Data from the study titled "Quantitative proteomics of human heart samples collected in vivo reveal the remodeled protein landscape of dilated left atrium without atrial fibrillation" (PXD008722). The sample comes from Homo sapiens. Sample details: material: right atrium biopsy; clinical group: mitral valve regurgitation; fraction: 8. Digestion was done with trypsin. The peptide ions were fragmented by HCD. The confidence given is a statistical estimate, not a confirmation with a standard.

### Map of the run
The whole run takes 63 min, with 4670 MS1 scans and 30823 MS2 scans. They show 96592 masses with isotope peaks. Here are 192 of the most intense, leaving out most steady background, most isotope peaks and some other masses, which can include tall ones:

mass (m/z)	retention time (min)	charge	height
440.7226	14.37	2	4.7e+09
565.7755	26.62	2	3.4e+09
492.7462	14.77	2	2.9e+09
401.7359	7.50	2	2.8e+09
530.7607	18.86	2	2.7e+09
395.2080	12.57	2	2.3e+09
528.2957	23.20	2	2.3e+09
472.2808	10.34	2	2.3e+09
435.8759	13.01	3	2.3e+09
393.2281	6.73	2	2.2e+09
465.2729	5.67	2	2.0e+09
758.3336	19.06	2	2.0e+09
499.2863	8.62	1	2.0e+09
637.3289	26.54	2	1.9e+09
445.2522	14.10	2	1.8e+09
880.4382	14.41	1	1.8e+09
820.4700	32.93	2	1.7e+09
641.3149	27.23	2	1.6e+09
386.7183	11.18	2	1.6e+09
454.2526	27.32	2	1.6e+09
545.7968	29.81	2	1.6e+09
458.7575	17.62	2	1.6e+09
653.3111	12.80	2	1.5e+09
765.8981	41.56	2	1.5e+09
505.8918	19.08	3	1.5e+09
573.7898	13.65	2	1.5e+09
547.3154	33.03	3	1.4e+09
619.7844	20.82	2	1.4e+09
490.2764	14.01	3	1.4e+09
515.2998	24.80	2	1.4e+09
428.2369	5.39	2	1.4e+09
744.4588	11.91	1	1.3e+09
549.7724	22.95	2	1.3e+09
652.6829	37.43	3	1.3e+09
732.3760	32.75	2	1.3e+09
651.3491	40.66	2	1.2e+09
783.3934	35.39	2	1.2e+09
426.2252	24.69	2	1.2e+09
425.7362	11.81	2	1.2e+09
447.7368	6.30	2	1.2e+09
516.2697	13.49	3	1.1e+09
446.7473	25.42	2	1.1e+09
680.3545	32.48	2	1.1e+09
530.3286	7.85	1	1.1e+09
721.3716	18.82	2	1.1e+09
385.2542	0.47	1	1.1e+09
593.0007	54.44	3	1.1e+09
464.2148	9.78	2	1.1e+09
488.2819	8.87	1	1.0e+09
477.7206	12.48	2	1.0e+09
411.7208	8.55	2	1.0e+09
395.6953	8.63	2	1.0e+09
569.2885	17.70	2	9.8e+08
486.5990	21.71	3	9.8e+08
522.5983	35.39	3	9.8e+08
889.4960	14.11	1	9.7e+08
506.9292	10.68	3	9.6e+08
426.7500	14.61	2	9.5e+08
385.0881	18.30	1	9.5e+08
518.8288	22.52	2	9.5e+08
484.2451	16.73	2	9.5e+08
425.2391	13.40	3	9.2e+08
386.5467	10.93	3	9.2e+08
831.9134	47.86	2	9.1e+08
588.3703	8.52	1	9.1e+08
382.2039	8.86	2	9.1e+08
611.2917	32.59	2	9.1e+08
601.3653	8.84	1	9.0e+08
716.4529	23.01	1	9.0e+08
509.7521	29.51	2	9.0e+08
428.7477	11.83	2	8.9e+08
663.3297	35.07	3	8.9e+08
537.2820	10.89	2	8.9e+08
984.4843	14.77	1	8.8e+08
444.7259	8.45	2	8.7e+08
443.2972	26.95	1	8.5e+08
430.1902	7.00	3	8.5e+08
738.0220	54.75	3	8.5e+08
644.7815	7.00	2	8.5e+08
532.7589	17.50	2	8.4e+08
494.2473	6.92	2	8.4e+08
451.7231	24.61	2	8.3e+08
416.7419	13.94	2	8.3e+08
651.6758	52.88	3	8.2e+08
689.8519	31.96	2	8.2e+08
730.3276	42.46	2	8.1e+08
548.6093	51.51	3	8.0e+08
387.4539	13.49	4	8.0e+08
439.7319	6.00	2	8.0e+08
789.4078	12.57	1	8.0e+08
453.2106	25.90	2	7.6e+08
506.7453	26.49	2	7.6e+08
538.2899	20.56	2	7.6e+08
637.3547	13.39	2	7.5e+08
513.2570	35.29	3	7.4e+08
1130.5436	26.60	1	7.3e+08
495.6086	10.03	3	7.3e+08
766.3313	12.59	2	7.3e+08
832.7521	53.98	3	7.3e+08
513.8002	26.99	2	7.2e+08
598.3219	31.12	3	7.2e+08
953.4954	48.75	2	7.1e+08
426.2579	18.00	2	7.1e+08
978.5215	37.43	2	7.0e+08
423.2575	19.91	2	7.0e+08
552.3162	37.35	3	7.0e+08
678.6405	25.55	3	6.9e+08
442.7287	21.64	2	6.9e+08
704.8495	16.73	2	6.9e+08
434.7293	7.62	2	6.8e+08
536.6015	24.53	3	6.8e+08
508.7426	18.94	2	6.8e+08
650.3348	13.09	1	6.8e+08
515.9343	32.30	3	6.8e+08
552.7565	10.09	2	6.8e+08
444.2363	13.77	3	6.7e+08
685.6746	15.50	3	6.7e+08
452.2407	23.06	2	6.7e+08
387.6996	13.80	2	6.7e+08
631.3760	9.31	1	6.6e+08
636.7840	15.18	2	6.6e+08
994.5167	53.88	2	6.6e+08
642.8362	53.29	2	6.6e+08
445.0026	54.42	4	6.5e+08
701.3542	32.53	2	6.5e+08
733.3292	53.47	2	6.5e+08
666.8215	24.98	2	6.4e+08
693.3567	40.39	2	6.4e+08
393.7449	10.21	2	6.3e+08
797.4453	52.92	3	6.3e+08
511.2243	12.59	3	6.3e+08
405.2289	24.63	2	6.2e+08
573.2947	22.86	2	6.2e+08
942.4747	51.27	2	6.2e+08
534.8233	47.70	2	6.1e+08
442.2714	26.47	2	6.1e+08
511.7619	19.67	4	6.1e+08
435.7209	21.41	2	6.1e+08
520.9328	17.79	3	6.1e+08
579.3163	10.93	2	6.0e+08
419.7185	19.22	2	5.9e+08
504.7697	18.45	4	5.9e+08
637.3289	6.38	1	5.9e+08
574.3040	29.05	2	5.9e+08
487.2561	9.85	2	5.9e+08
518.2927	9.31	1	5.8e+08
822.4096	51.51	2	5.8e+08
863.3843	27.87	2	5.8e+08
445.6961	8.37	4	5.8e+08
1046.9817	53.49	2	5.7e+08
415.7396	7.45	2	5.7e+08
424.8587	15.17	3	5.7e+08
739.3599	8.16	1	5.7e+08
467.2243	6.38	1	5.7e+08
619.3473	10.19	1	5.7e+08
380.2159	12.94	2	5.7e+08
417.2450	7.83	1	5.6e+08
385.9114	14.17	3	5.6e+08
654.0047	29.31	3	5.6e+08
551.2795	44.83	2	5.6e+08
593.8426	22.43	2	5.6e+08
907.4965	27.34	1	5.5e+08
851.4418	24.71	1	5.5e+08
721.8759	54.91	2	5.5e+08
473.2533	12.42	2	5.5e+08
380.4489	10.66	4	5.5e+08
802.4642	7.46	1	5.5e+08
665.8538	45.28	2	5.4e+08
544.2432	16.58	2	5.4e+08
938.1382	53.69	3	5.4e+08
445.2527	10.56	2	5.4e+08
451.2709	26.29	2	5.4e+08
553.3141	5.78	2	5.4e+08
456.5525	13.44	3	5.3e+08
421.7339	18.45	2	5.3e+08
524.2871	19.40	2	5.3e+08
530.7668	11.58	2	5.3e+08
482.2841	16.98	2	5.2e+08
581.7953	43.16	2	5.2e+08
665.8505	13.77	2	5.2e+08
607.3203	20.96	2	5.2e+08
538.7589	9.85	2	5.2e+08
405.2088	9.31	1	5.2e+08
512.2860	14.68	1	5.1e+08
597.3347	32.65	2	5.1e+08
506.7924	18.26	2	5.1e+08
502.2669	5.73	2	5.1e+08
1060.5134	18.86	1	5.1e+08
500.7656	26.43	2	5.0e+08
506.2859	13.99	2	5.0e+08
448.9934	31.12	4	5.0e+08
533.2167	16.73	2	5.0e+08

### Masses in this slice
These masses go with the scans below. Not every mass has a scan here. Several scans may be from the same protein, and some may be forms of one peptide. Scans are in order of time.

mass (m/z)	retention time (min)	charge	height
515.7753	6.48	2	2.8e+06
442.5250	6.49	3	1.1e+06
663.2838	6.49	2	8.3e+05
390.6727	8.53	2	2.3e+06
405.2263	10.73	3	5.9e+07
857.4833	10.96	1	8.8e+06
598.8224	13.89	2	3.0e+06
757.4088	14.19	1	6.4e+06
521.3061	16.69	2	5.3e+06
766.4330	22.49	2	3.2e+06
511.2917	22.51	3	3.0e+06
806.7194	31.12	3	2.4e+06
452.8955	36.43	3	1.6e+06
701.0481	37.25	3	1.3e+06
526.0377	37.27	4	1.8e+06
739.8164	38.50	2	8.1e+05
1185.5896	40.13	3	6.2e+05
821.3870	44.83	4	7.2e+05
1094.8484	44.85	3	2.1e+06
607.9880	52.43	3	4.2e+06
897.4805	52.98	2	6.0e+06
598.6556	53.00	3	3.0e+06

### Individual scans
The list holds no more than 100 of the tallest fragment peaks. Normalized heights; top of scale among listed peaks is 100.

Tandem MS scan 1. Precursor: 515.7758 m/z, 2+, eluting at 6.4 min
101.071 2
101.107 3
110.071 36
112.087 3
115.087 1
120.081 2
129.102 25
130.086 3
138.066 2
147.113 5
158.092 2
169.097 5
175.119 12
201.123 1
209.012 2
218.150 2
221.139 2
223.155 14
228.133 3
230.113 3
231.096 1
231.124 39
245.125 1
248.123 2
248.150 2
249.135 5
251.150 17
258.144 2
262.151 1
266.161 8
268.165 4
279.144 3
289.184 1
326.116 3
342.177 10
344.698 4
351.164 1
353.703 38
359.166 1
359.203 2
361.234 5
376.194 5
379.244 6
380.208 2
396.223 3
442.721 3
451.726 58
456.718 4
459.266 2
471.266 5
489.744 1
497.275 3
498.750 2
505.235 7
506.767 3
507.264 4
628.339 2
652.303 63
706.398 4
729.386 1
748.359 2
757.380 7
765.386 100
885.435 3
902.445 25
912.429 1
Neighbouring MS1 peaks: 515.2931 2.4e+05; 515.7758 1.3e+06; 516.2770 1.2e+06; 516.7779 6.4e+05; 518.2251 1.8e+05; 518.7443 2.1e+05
Peak assignments:
mz,ion
175.12,y1 +R
262.15,y2 +S
376.19,y3 +N
505.24,y4 +E
652.30,y5 +F
765.39,y6 +L
902.45,y7 +H
451.73,y7++
266.16,b2 +KH
379.24,b3 +L
158.09,y1-NH3
245.13,y2-NH3
359.17,y3-NH3
748.36,y6-NH3
442.72,y7-H2O++
248.15,b2-H2O
249.14,b2-NH3
361.23,b3-H2O
101.11,a1
506.77,p-H2O++
507.26,p-NH3++
223.16,int(HL-CO)
251.15,int(HL)
110.07,imm(H)
112.09,imm(R-NH3)
120.08,imm(F)
Candidate: KHLFENSR (confidence 99%)
From: Outer mitochondrial transmembrane helix translocase (ATAD1, Q8NBU5)

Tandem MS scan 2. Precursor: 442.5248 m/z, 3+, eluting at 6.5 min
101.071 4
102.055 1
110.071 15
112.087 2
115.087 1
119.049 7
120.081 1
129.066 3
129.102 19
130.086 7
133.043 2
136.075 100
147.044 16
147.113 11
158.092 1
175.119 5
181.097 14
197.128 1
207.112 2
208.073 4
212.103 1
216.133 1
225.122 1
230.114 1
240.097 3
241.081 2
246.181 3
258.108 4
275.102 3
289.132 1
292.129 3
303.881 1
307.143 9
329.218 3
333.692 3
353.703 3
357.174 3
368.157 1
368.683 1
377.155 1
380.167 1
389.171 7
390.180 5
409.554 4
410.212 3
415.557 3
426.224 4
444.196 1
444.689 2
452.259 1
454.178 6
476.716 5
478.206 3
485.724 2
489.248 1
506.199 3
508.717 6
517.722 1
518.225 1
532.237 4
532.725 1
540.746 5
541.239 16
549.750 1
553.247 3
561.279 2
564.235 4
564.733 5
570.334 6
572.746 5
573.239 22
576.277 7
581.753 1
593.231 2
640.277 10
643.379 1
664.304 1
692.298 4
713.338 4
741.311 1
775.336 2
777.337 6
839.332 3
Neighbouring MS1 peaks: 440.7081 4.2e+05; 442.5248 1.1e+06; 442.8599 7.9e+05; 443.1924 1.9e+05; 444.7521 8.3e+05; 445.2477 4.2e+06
Peak assignments:
mz,ion
147.11,y1 +K
307.14,y2 +C[Carbamidomethyl]
454.18,y3 +M[Oxidation]
553.25,y4 +V
640.28,y5 +S
777.34,y6 +H
389.17,y6++
517.72,y8++ +EQ
581.75,y9++ +Q
292.13,b2 +YQ
129.10,y1-H2O
130.09,y1-NH3
289.13,y2-H2O
390.18,y3-CH4SO
489.25,y4-CH4SO
576.28,y5-CH4SO
713.34,y6-CH4SO
357.17,y6-CH4SO++
380.17,y6-H2O++
444.20,y7-H2O++
444.69,y7-NH3++
485.72,y8-CH4SO++
508.72,y8-H2O++
549.75,y9-CH4SO++
572.75,y9-H2O++
573.24,y9-NH3++
275.10,b2-NH3
230.11,int(QE-CO)
240.10,int(QE-H2O)
258.11,int(QE)
101.07,imm(Q)
102.06,imm(E)
110.07,imm(H)
133.04,imm(C(cam))
136.08,imm(Y)
518.23,y8++ isotope
Candidate: YQEQHSVM[Oxidation]C[Carbamidomethyl]K (confidence 99%)
From: Peroxisomal biogenesis factor 19 (PEX19, P40855)

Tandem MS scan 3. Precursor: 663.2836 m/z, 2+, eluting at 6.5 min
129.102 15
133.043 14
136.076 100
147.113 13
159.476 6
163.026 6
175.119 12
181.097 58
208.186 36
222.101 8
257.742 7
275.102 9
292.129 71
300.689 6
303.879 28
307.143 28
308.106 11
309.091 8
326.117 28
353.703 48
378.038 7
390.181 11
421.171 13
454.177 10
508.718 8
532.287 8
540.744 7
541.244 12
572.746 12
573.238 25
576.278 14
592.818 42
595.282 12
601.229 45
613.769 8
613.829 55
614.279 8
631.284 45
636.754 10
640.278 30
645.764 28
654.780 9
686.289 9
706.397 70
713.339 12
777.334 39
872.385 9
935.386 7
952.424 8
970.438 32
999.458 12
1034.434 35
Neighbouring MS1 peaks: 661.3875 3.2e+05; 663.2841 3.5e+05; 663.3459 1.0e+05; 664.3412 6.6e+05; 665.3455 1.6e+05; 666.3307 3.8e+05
Same neutral mass as scan 2, at another charge and at about the same time. Shared peaks include scan 2's b2, y1, y2, y3, y5 and y6.
Peak assignments:
mz,ion
147.11,y1 +K
307.14,y2 +C[Carbamidomethyl]
454.18,y3 +M[Oxidation]
640.28,y5 +SV
777.33,y6 +H
1034.43,y8 +EQ
292.13,b2 +YQ
421.17,b3 +E
686.29,b5 +QH
872.39,b7 +SV
129.10,y1-H2O
390.18,y3-CH4SO
576.28,y5-CH4SO
713.34,y6-CH4SO
970.44,y8-CH4SO
508.72,y8-H2O++
572.75,y9-H2O++
573.24,y9-NH3++
275.10,b2-NH3
631.28,p-CH4SO++
133.04,imm(C(cam))
136.08,imm(Y)
Candidate: YQEQHSVM[Oxidation]C[Carbamidomethyl]K (confidence 99%)
From: Peroxisomal biogenesis factor 19 (PEX19, P40855)

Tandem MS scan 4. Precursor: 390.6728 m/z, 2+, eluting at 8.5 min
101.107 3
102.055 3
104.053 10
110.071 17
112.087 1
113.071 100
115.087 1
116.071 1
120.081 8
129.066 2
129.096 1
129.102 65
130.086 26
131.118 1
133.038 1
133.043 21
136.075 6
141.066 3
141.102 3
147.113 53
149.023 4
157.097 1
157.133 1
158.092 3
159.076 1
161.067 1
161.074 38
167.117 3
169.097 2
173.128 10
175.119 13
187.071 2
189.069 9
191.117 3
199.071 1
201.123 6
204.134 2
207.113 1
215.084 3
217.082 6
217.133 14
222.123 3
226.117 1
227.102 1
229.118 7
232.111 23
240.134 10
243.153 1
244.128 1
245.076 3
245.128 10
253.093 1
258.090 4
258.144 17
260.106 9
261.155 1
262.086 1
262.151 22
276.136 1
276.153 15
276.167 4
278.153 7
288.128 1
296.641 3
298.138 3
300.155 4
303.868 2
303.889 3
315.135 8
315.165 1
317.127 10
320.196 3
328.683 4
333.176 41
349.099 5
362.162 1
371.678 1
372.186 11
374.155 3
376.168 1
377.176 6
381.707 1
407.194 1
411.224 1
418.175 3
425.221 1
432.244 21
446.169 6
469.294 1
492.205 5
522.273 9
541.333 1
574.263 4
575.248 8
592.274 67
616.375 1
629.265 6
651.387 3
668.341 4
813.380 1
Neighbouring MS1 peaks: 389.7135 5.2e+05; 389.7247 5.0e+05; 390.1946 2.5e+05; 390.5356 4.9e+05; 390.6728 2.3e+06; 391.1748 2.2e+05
Peak assignments:
mz,ion
147.11,y1 +K
276.15,y2 +E
333.18,y3 +G
432.24,y4 +V
592.27,y5 +C[Carbamidomethyl]
296.64,y5++
362.16,y6++ +M
189.07,b2 +GM
349.10,b3 +C[Carbamidomethyl]
129.10,y1-H2O
130.09,y1-NH3
258.14,y2-H2O
315.17,y3-H2O
574.26,y5-H2O
575.25,y5-NH3
288.13,y5-NH3++
161.07,a2
317.13,int(C[Carbamidomethyl]VG)
446.17,int(C[Carbamidomethyl]VGE)
101.11,imm(K)
102.06,imm(E)
104.05,imm(M)
133.04,imm(C(cam))
Candidate: GMC[Carbamidomethyl]VGEK (confidence 99%)
From: Peptidyl-prolyl cis-trans isomerase FKBP9 (FKBP9, O95302) (or a close relative)

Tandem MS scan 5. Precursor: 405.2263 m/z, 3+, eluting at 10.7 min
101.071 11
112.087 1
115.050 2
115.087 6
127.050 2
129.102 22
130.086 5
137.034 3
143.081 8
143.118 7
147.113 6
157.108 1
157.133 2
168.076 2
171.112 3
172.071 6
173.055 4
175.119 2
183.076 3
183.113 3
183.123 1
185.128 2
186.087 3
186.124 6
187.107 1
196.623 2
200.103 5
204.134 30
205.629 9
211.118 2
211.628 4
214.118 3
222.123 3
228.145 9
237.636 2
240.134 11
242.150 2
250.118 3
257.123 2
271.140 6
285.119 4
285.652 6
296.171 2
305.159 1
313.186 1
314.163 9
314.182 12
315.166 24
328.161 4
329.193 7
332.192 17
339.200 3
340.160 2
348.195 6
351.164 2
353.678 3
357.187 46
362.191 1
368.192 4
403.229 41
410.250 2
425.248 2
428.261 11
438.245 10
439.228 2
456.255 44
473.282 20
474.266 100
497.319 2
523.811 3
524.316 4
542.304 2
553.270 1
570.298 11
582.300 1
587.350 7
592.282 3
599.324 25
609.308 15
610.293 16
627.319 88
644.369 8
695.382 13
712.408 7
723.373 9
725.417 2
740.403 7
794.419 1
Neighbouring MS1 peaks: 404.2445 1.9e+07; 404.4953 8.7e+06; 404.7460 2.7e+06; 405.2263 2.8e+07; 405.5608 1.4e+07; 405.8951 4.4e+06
Peak assignments:
mz,ion
147.11,y1 +K
204.13,y2 +G
332.19,y3 +Q
403.23,y4 +A
474.27,y5 +A
237.64,y5++
587.35,y6 +L
644.37,y7 +G
228.15,b2 +RA
357.19,b3 +E
456.26,b4 +V
570.30,b5 +N
285.65,b5++
627.32,b6 +G
314.16,b6++
740.40,b7 +L
129.10,y1-H2O
130.09,y1-NH3
186.12,y2-H2O
187.11,y2-NH3
314.18,y3-H2O
315.17,y3-NH3
211.12,b2-NH3
340.16,b3-NH3
438.25,b4-H2O
439.23,b4-NH3
553.27,b5-NH3
609.31,b6-H2O
610.29,b6-NH3
305.16,b6-H2O++
723.37,b7-NH3
362.19,b7-NH3++
794.42,b8-NH3
329.19,a3
428.26,a4
542.30,a5
599.32,a6
712.41,a7
115.09,int(AA-CO)
143.08,int(AA)
143.12,int(GL-CO)
157.13,int(LA-CO)
171.11,int(GL)
172.07,int(NG)
185.13,int(LA)
186.09,int(QG)
200.10,int(AQ)
214.12,int(VN)
242.15,int(GLA)
257.12,int(AQG)
271.14,int(VNG)
313.19,int(GLAA)
328.16,int(AAQG)
101.07,imm(Q)
112.09,imm(R-NH3)
Candidate: RAEVNGLAAQGK (confidence 99%)
From: Fructose-bisphosphate aldolase C (ALDOC, P09972)

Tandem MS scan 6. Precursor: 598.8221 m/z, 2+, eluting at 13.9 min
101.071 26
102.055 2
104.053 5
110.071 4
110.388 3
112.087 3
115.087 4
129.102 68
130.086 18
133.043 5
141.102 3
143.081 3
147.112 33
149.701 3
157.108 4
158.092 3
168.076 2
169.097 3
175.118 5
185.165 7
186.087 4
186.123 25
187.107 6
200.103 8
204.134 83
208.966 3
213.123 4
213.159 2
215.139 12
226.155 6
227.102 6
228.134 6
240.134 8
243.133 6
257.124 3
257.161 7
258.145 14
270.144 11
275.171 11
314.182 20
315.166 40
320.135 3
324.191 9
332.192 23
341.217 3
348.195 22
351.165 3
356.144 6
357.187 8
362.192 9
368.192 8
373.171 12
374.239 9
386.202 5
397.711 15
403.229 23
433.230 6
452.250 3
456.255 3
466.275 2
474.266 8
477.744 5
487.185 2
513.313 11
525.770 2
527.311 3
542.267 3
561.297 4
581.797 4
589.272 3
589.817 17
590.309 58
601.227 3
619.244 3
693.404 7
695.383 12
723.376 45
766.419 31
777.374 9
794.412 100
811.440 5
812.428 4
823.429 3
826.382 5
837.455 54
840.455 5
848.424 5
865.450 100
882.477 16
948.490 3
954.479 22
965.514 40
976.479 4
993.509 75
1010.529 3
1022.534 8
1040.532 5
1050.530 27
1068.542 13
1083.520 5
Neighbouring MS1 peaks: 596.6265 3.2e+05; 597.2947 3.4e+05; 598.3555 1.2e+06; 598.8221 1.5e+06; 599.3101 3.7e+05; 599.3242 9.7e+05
Compared with scan 5, the neutral mass is about 17.03 Da lighter. The peaks in common include that scan's b3, b4, y1, y2, y3, y4 and y5. Moved by the same mass: that scan's b7 to 723.38.
Peak assignments:
mz,ion
147.11,y1 +K
204.13,y2 +G
332.19,y3 +Q
403.23,y4 +A
474.27,y5 +A
840.46,y9
1040.53,y11 +AE
357.19,b3 +RAE
456.26,b4 +V
723.38,b7 +N[Ammonia-loss]GL
362.19,b7++
794.41,b8 +A
397.71,b8++
865.45,b9 +A
433.23,b9++
993.51,b10 +Q
1050.53,b11 +G
525.77,b11++
129.10,y1-H2O
130.09,y1-NH3
186.12,y2-H2O
187.11,y2-NH3
314.18,y3-H2O
315.17,y3-NH3
386.20,y4-NH3
823.43,y9-NH3
848.42,b9-NH3
976.48,b10-NH3
695.38,a7
766.42,a8
837.46,a9
965.51,a10
1022.53,a11
589.82,p-H2O++
590.31,p-NH3++
115.09,int(AA-CO)
143.08,int(AA)
158.09,int(QG-CO)
186.09,int(QG)
200.10,int(AQ)
257.12,int(AQG)
101.07,imm(Q)
102.06,imm(E)
112.09,imm(R-NH3)
Candidate: RAEVN[Ammonia-loss]GLAAQGK (confidence 75%)
From: Fructose-bisphosphate aldolase C (ALDOC, P09972), if the peptide is right

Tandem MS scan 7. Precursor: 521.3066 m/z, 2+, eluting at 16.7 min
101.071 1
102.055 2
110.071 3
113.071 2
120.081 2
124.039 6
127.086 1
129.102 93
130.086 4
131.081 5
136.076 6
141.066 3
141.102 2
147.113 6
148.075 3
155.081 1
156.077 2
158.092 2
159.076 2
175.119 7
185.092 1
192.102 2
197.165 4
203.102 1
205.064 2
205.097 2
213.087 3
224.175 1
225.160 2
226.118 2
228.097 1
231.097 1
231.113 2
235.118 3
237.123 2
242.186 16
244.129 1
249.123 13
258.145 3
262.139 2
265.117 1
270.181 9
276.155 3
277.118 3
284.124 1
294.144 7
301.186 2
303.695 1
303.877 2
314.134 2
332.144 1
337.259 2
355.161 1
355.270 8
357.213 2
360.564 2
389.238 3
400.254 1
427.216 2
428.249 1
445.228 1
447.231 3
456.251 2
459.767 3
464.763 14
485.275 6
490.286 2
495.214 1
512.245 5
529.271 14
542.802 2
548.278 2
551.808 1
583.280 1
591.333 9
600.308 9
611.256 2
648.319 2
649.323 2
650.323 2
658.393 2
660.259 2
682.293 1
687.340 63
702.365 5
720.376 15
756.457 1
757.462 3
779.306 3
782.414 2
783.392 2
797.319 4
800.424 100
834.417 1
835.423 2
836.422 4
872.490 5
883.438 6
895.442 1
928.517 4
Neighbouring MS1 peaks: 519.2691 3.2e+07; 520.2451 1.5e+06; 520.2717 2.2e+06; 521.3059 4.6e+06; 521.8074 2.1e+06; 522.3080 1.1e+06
Peak assignments:
mz,ion
175.12,y1 +R
529.27,y4 +PQE
600.31,y5 +A
687.34,y6 +S
800.42,y7 +I
928.52,y8 +K
464.76,y8++
242.19,b2 +IK
355.27,b3 +I
158.09,y1-NH3
512.25,y4-NH3
583.28,y5-NH3
782.41,y7-H2O
783.39,y7-NH3
456.25,y8-NH3++
224.18,b2-H2O
225.16,b2-NH3
337.26,b3-H2O
131.08,int(SA-CO)
141.07,int(SA-H2O)
159.08,int(SA)
226.12,int(PQ)
355.16,int(PQE)
400.25,int(KISA)
101.07,imm(Q)
102.06,imm(E)
Candidate: IKISAPQER (confidence 99%)
From: Beta-centractin (ACTR1B, P42025)

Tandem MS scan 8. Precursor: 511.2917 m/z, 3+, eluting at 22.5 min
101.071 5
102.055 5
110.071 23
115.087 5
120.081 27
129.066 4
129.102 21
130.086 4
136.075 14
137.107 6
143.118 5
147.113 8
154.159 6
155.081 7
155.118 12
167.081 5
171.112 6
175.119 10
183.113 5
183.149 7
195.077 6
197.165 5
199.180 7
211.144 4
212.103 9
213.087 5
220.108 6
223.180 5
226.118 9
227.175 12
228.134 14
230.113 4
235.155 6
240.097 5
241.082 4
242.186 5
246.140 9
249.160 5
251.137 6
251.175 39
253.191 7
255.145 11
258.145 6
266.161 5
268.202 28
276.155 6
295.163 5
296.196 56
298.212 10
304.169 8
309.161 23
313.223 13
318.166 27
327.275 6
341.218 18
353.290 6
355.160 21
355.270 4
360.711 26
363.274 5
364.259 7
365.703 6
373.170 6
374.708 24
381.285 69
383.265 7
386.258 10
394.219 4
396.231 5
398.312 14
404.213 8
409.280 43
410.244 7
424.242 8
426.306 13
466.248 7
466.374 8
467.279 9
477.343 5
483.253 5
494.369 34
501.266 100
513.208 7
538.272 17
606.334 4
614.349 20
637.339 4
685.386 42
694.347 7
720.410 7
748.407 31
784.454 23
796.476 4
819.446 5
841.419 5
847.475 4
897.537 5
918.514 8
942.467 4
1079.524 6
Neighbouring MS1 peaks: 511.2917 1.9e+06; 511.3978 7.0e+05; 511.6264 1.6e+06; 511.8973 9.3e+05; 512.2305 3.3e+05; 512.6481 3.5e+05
Peak assignments:
mz,ion
147.11,y1 +K
276.16,y2 +E
404.21,y4 +GA
501.27,y5 +P
251.14,y5++
614.35,y6 +L
685.39,y7 +A
784.45,y8 +V
897.54,y9 +L
266.16,b2 +HK
394.22,b4 +GA
538.27,b6 +SG
318.17,b7++ +P
748.41,b8 +L
374.71,b8++
847.48,b9 +V
424.24,b9++
918.51,b10 +A
129.10,y1-H2O
130.09,y1-NH3
258.15,y2-H2O
483.25,y5-H2O
309.16,b7-H2O++
365.70,b8-H2O++
720.41,a8
226.12,int(PGA)
355.16,int(PGAE)
102.06,imm(E)
110.07,imm(H)
Candidate: HKGASGPLVALPGAEK (confidence 99%)
From: Synaptopodin-2 (SYNPO2, Q9UMS6)

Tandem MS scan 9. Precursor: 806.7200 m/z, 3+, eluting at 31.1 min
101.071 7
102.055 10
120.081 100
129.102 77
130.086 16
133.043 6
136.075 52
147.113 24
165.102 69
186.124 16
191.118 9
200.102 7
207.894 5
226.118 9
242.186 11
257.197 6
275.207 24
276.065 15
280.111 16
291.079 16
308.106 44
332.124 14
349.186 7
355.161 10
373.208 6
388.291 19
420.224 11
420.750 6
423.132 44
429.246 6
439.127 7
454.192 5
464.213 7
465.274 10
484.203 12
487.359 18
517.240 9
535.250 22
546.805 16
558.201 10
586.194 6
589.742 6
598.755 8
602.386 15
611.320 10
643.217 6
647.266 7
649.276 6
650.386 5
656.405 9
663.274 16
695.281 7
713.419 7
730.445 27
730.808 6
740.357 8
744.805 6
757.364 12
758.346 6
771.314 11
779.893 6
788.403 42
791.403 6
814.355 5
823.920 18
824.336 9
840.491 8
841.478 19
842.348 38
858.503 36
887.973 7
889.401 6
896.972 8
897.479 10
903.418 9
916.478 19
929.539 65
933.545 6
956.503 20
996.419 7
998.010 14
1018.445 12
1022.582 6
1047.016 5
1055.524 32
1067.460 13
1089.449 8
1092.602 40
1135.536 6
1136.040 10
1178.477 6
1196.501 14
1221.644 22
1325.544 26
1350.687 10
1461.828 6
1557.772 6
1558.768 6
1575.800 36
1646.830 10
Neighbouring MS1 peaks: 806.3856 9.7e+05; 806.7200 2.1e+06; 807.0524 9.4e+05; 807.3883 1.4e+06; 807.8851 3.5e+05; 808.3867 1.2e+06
Peak assignments: no ion series assigned
Candidate: not identified

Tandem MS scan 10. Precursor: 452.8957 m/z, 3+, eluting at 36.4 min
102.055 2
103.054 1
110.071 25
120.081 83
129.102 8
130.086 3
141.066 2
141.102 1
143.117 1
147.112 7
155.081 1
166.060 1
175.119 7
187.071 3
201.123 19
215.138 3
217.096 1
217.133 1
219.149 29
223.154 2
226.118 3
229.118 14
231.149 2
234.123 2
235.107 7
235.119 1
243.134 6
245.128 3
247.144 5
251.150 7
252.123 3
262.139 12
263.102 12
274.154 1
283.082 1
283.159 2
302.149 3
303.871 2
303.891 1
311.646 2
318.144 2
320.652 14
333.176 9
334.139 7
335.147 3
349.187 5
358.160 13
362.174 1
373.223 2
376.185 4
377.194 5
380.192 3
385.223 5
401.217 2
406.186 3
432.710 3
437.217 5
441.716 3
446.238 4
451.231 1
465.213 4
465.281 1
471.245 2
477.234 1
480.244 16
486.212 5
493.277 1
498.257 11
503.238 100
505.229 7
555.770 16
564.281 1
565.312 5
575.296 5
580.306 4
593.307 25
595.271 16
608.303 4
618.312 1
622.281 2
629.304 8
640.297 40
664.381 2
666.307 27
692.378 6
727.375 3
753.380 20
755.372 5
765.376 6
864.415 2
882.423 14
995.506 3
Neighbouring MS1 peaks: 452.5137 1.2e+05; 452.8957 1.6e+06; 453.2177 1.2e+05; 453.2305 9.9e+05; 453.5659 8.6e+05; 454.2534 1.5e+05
Peak assignments:
mz,ion
175.12,y1 +R
335.15,y2 +C[Carbamidomethyl]
406.19,y3 +A
503.24,y4 +P
252.12,y4++
640.30,y5 +H
320.65,y5++
753.38,y6 +L
377.19,y6++
882.42,y7 +E
441.72,y7++
995.51,y8 +L
498.26,y8++
555.77,y9++ +D
629.30,y10++ +F
247.14,b2 +VF
362.17,b3 +D
486.21,y4-NH3
864.42,y7-H2O
432.71,y7-H2O++
219.15,a2
201.12,int(DL-CO)
215.14,int(LE-CO)
223.15,int(LH-CO)
229.12,int(DL)
235.11,int(FD-CO)
235.12,int(HP)
243.13,int(LE)
251.15,int(LH)
263.10,int(FD)
358.16,int(DLE)
376.19,int(FDL)
380.19,int(ELH)
471.25,int(DLEL)
493.28,int(LELH)
505.23,int(FDLE)
102.06,imm(E)
110.07,imm(H)
120.08,imm(F)
Candidate: VFDLELHPAC[Carbamidomethyl]R (confidence 99%)
From: Procollagen C-endopeptidase enhancer 1 (PCOLCE, Q15113)
Probably mixed in: KYGPFVADFADK/3 at m/z 453.23, with y1 147.11, y2 262.14, y3 333.18, b3 349.19, b4 446.24, y4 480.24, b5 593.31, y5 595.27, y6 666.31, b6 692.38, y7 765.38

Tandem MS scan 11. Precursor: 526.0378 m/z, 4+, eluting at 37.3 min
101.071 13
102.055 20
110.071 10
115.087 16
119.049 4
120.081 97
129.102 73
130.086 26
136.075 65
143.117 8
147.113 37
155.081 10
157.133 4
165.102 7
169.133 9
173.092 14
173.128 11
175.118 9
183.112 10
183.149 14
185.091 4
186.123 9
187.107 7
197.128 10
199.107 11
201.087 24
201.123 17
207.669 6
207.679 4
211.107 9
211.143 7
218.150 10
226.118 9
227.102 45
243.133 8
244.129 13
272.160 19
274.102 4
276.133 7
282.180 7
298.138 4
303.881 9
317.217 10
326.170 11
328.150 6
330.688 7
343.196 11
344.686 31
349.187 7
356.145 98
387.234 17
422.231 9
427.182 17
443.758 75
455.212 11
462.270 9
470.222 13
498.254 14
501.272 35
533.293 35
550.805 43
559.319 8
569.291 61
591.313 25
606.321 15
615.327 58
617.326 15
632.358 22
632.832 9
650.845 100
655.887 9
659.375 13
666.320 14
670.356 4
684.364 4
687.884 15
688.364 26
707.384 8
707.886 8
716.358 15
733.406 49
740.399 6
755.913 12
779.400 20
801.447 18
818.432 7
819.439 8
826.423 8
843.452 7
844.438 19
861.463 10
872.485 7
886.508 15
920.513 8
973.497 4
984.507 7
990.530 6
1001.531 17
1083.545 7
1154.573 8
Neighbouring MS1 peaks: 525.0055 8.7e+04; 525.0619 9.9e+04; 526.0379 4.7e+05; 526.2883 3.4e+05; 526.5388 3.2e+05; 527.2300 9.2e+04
Peak assignments:
mz,ion
147.11,y1 +K
218.15,y2 +A
617.33,y6
886.51,y8 +LR
443.76,y8++
615.33,y11++ +EVD
650.85,y12++ +A
707.38,y13++ +L
755.91,y14++ +P
349.19,b3 +YGK
462.27,b4 +L
591.31,b5 +E
688.36,b6 +P
344.69,b6++
801.45,b7 +L
872.49,b8 +A
1001.53,b9 +E
501.27,b9++
550.81,b10++ +V
129.10,y1-H2O
130.09,y1-NH3
201.12,y2-NH3
606.32,y11-H2O++
670.36,b6-H2O
984.51,b9-NH3
282.18,int(PLA)
101.07,imm(Q)
102.06,imm(E)
136.08,imm(Y)
707.89,y13++ isotope
Candidate: YGKLEPLAEVDLRPQSSAK (confidence 99%)
From: Tubulin-specific chaperone cofactor E-like protein (TBCEL, Q5QJ74)

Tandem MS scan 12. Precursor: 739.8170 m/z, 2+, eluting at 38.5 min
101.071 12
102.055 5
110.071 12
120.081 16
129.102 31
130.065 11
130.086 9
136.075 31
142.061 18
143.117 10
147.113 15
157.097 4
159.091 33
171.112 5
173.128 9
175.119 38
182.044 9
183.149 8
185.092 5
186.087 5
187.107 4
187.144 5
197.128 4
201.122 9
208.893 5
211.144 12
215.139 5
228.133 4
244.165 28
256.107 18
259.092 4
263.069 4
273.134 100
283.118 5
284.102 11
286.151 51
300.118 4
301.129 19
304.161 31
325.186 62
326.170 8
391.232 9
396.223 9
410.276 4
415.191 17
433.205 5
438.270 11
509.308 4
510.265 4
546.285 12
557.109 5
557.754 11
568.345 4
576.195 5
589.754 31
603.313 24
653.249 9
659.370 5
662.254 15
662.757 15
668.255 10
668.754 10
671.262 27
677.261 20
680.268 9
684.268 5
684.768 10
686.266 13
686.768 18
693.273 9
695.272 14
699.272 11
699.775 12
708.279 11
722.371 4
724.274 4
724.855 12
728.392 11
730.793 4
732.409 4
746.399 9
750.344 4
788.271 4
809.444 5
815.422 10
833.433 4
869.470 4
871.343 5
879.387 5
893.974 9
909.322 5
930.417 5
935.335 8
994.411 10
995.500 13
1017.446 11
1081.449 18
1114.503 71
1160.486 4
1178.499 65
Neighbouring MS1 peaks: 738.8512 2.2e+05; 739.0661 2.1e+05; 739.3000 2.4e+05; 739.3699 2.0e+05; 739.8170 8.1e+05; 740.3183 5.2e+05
Peak assignments:
mz,ion
147.11,y1 +K
244.17,y2 +P
391.23,y3 +F
603.31,y5 +PD
750.34,y6 +M[Oxidation]
879.39,y7 +E
994.41,y8 +D
1081.45,y9 +S
1178.50,y10 +P
589.75,y10++
301.13,b2 +NW
129.10,y1-H2O
130.09,y1-NH3
930.42,y8-CH4SO
1017.45,y9-CH4SO
1114.50,y10-CH4SO
1160.49,y10-H2O
557.75,y10-CH4SO++
283.12,b2-H2O
284.10,b2-NH3
273.13,a2
300.12,int(PSD)
576.20,int(PSDEM[Oxidation])
102.06,imm(E)
120.08,imm(F)
159.09,imm(W)
Candidate: NWPSDEM[Oxidation]PDFPK (confidence 99%)
From: Rho GTPase-activating protein 1 (ARHGAP1, Q07960)

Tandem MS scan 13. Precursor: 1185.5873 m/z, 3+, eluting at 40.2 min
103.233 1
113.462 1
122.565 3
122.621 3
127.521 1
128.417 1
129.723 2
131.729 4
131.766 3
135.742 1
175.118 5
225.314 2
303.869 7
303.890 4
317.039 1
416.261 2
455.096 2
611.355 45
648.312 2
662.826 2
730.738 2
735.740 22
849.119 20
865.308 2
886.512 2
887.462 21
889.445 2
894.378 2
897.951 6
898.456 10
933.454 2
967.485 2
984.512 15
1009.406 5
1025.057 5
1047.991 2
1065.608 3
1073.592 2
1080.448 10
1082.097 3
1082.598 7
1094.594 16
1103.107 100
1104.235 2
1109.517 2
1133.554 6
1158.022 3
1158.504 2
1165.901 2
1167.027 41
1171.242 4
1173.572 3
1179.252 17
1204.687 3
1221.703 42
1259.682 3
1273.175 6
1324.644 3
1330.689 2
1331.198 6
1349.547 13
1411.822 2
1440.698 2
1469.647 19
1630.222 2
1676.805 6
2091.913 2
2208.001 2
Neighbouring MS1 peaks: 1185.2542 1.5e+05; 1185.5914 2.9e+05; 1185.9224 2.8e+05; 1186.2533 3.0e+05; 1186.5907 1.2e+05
Peak assignments:
mz,ion
175.12,y1 +R
416.26,y3 +QL
1221.70,y11
611.36,y11++
1103.11,y19++
1273.18,y23++
1330.69,y24++ +D
648.31,b5
894.38,b7 +MD
1009.41,b8 +D
1080.45,b9 +A
1349.55,b12 +PGD
1109.52,b19++
1167.03,b20++ +D
1204.69,y11-NH3
1094.59,y19-NH3++
1158.02,b20-H2O++
1158.50,b20-NH3++
1179.25,p-H2O+++
1331.20,y24++ isotope
Candidate: VQAWYMDDAPGDPRQPHRPDPGRPVGLEQLR via the M+1 peak (confidence 90%)
From: Acireductone dioxygenase (ADI1, Q9BV57)

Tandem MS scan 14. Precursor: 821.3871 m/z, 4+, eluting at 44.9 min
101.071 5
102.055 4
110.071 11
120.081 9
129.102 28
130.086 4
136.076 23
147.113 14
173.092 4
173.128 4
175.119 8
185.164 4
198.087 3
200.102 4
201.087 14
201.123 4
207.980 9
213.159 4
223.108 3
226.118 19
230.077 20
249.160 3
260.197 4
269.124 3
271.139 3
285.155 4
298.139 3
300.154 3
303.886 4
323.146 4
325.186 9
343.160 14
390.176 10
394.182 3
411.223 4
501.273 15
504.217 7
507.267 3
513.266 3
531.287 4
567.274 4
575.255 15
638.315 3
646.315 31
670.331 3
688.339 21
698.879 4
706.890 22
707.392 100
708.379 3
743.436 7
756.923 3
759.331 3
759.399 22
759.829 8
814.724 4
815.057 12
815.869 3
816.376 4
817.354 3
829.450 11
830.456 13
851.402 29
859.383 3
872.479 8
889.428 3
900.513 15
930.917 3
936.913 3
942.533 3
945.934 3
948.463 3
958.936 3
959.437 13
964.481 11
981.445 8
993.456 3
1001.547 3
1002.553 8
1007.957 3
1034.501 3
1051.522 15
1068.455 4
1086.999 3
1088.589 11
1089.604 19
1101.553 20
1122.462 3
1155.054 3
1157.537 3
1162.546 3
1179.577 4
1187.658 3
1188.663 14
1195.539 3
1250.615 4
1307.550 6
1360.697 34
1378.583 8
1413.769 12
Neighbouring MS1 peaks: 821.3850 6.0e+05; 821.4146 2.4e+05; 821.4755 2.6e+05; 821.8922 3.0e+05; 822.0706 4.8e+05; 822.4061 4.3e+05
Peak assignments:
mz,ion
390.18,y3 +HAY
504.22,y4 +N
575.26,y5 +A
688.34,y6 +I
851.40,y7 +Y
964.48,y8 +L
1051.52,y9 +S
1179.58,y10 +Q
1250.62,y11 +A
201.09,b2 +AE
300.15,b3 +V
945.93,b20++
981.45,b21++ +A
1162.55,y10-NH3
567.27,b6-NH3
638.32,b7-NH3
936.91,b20-H2O++
1007.96,b22-H2O++
173.09,a2
200.10,int(GAA)
230.08,int(DGG)
271.14,int(VNG)
285.16,int(NGL)
323.15,int(ANH)
343.16,int(EVN)
394.18,int(ANHA)
101.07,imm(Q)
102.06,imm(E)
110.07,imm(H)
136.08,imm(Y)
Candidate: AEVNGLAAQGKYEGSGEDGGAAAQSLYIANHAY (confidence 90%)
From: Fructose-bisphosphate aldolase C (ALDOC, P09972)

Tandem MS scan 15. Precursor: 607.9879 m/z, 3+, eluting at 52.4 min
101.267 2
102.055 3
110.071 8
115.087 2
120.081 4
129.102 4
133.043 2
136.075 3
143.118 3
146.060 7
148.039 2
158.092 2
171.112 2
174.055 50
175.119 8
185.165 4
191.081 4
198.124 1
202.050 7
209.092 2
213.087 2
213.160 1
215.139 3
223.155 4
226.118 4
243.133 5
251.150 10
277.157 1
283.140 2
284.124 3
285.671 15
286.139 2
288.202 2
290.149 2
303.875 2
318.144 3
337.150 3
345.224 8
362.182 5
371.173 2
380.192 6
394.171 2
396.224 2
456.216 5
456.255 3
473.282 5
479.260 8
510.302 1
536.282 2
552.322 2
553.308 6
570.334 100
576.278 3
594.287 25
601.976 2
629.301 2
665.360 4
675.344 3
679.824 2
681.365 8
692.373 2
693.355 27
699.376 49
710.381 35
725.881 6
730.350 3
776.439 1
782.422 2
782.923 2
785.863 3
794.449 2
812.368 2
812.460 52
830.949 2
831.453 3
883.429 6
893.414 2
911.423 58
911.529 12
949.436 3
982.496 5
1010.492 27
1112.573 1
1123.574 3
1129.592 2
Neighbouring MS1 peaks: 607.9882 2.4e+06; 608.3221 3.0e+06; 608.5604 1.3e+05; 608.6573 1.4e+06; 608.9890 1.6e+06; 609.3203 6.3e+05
Peak assignments:
mz,ion
175.12,y1 +R
288.20,y2 +L
345.22,y3 +G
473.28,y4 +Q
570.33,y5 +P
285.67,y5++
699.38,y6 +E
812.46,y7 +I
911.53,y8 +V
1129.59,y9 +W[Dioxidation]
251.15,b2 +HL
380.19,b3 +E
479.26,b4 +V
594.29,b5 +D
693.36,b6 +V
911.42,b7 +W[Dioxidation]
456.22,b7++
1010.49,b8 +V
1123.57,b9 +I
675.34,b11++ +EP
158.09,y1-NH3
456.26,y4-NH3
553.31,y5-NH3
277.16,y5-NH3++
681.37,y6-H2O
794.45,y7-H2O
1112.57,y9-NH3
362.18,b3-H2O
576.28,b5-H2O
893.41,b7-H2O
223.16,a2
665.36,a6
883.43,a7
982.50,a8
143.12,int(GL-CO)
171.11,int(GL)
185.17,int(VI-CO)
198.12,int(PQ-CO)
213.16,int(VI)
215.14,int(LE-CO)
226.12,int(PQ)
243.13,int(LE)
283.14,int(PQG)
290.15,int(VW[Dioxidation]-CO)
318.14,int(VW[Dioxidation])
396.22,int(PQGL)
102.06,imm(E)
110.07,imm(H)
Candidate: HLEVDVW[Dioxidation]VIEPQGLR (confidence 90%)
From: Inter-alpha-trypsin inhibitor heavy chain H2 (ITIH2, P19823)

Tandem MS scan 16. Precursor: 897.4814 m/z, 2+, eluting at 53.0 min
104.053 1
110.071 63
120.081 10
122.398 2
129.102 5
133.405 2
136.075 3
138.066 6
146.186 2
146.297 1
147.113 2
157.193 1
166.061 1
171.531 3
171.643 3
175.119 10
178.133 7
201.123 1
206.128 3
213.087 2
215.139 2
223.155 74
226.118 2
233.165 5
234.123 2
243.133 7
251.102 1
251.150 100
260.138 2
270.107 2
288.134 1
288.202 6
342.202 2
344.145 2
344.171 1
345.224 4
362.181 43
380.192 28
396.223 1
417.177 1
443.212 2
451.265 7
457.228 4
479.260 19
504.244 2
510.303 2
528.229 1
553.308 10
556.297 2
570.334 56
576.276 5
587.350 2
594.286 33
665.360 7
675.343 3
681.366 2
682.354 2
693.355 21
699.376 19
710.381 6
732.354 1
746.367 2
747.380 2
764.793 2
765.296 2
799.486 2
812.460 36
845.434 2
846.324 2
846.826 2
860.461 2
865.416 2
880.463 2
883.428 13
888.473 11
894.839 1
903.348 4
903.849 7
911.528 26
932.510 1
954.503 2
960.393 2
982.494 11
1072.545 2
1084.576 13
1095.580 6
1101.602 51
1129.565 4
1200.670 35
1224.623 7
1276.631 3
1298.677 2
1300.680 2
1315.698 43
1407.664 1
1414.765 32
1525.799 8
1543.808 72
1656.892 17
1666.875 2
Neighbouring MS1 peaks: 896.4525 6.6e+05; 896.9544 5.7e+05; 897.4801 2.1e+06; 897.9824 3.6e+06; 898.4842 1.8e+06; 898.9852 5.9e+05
Against scan 15, this peptide measures about 27.99 Da lighter. Shared peaks include that scan's b6, y1, y2, y3, y5, y6, y7 and y8. Moved by the same mass: that scan's b7 to 883.43, b8 to 982.49, b9 to 1095.58, y9 to 1101.60.
Peak assignments:
mz,ion
175.12,y1 +R
288.20,y2 +L
345.22,y3 +G
570.33,y5 +PQ
699.38,y6 +E
812.46,y7 +I
911.53,y8 +V
1101.60,y9 +W[Trp->Kynurenin]
1200.67,y10 +V
1315.70,y11 +D
1414.77,y12 +V
1543.81,y13 +E
1656.89,y14 +L
251.15,b2 +HL
380.19,b3 +E
479.26,b4 +V
594.29,b5 +D
693.36,b6 +V
883.43,b7 +W[Trp->Kynurenin]
982.49,b8 +V
1095.58,b9 +I
1224.62,b10 +E
553.31,y5-NH3
681.37,y6-H2O
682.35,y6-NH3
1084.58,y9-NH3
1298.68,y11-NH3
1525.80,y13-H2O
362.18,b3-H2O
576.28,b5-H2O
675.34,b6-H2O
865.42,b7-H2O
223.16,a2
451.27,a4
665.36,a6
954.50,a8
888.47,p-H2O++
215.14,int(LE-CO)
226.12,int(PQ)
243.13,int(LE)
342.20,int(LEV)
344.15,int(EVD)
396.22,int(PQGL)
443.21,int(EVDV)
457.23,int(LEVD)
504.24,int(VDVW[Trp->Kynurenin])
110.07,imm(H)
Candidate: HLEVDVW[Trp->Kynurenin]VIEPQGLR (confidence 90%)
From: Inter-alpha-trypsin inhibitor heavy chain H2 (ITIH2, P19823)

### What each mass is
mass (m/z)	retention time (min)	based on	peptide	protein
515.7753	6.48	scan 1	KHLFENSR	ATAD1
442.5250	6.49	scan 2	YQEQHSVM[Oxidation]C[Carbamidomethyl]K	PEX19
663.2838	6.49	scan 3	YQEQHSVM[Oxidation]C[Carbamidomethyl]K	PEX19
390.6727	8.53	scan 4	GMC[Carbamidomethyl]VGEK	FKBP9 (or a close relative)
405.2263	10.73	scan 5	RAEVNGLAAQGK	ALDOC
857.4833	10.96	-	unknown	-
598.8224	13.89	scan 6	RAEVN[Ammonia-loss]GLAAQGK (uncertain)	ALDOC, if the peptide is right
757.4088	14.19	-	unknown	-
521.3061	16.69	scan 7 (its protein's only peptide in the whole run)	IKISAPQER	ACTR1B (rests on one peptide)
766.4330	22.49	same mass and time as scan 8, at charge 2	HKGASGPLVALPGAEK	SYNPO2
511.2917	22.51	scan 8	HKGASGPLVALPGAEK	SYNPO2
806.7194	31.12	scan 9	unknown	-
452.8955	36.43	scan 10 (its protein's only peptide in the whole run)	VFDLELHPAC[Carbamidomethyl]R	PCOLCE (rests on one peptide)
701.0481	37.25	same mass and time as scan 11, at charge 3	YGKLEPLAEVDLRPQSSAK	TBCEL
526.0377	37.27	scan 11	YGKLEPLAEVDLRPQSSAK	TBCEL
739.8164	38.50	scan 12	NWPSDEM[Oxidation]PDFPK	ARHGAP1
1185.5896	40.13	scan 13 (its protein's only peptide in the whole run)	VQAWYMDDAPGDPRQPHRPDPGRPVGLEQLR via the M+1 peak	ADI1 (rests on one peptide)
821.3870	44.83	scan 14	AEVNGLAAQGKYEGSGEDGGAAAQSLYIANHAY	ALDOC
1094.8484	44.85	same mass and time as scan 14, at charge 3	AEVNGLAAQGKYEGSGEDGGAAAQSLYIANHAY	ALDOC
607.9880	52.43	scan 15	HLEVDVW[Dioxidation]VIEPQGLR	ITIH2
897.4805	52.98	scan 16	HLEVDVW[Trp->Kynurenin]VIEPQGLR	ITIH2
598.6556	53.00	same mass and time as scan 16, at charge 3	HLEVDVW[Trp->Kynurenin]VIEPQGLR	ITIH2

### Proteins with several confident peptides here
- Scans 5 and 14: 2 peptides of Fructose-bisphosphate aldolase C (ALDOC, P09972). These scans cover residues 331-364 of its 364 residues. Scan 6 may belong here too.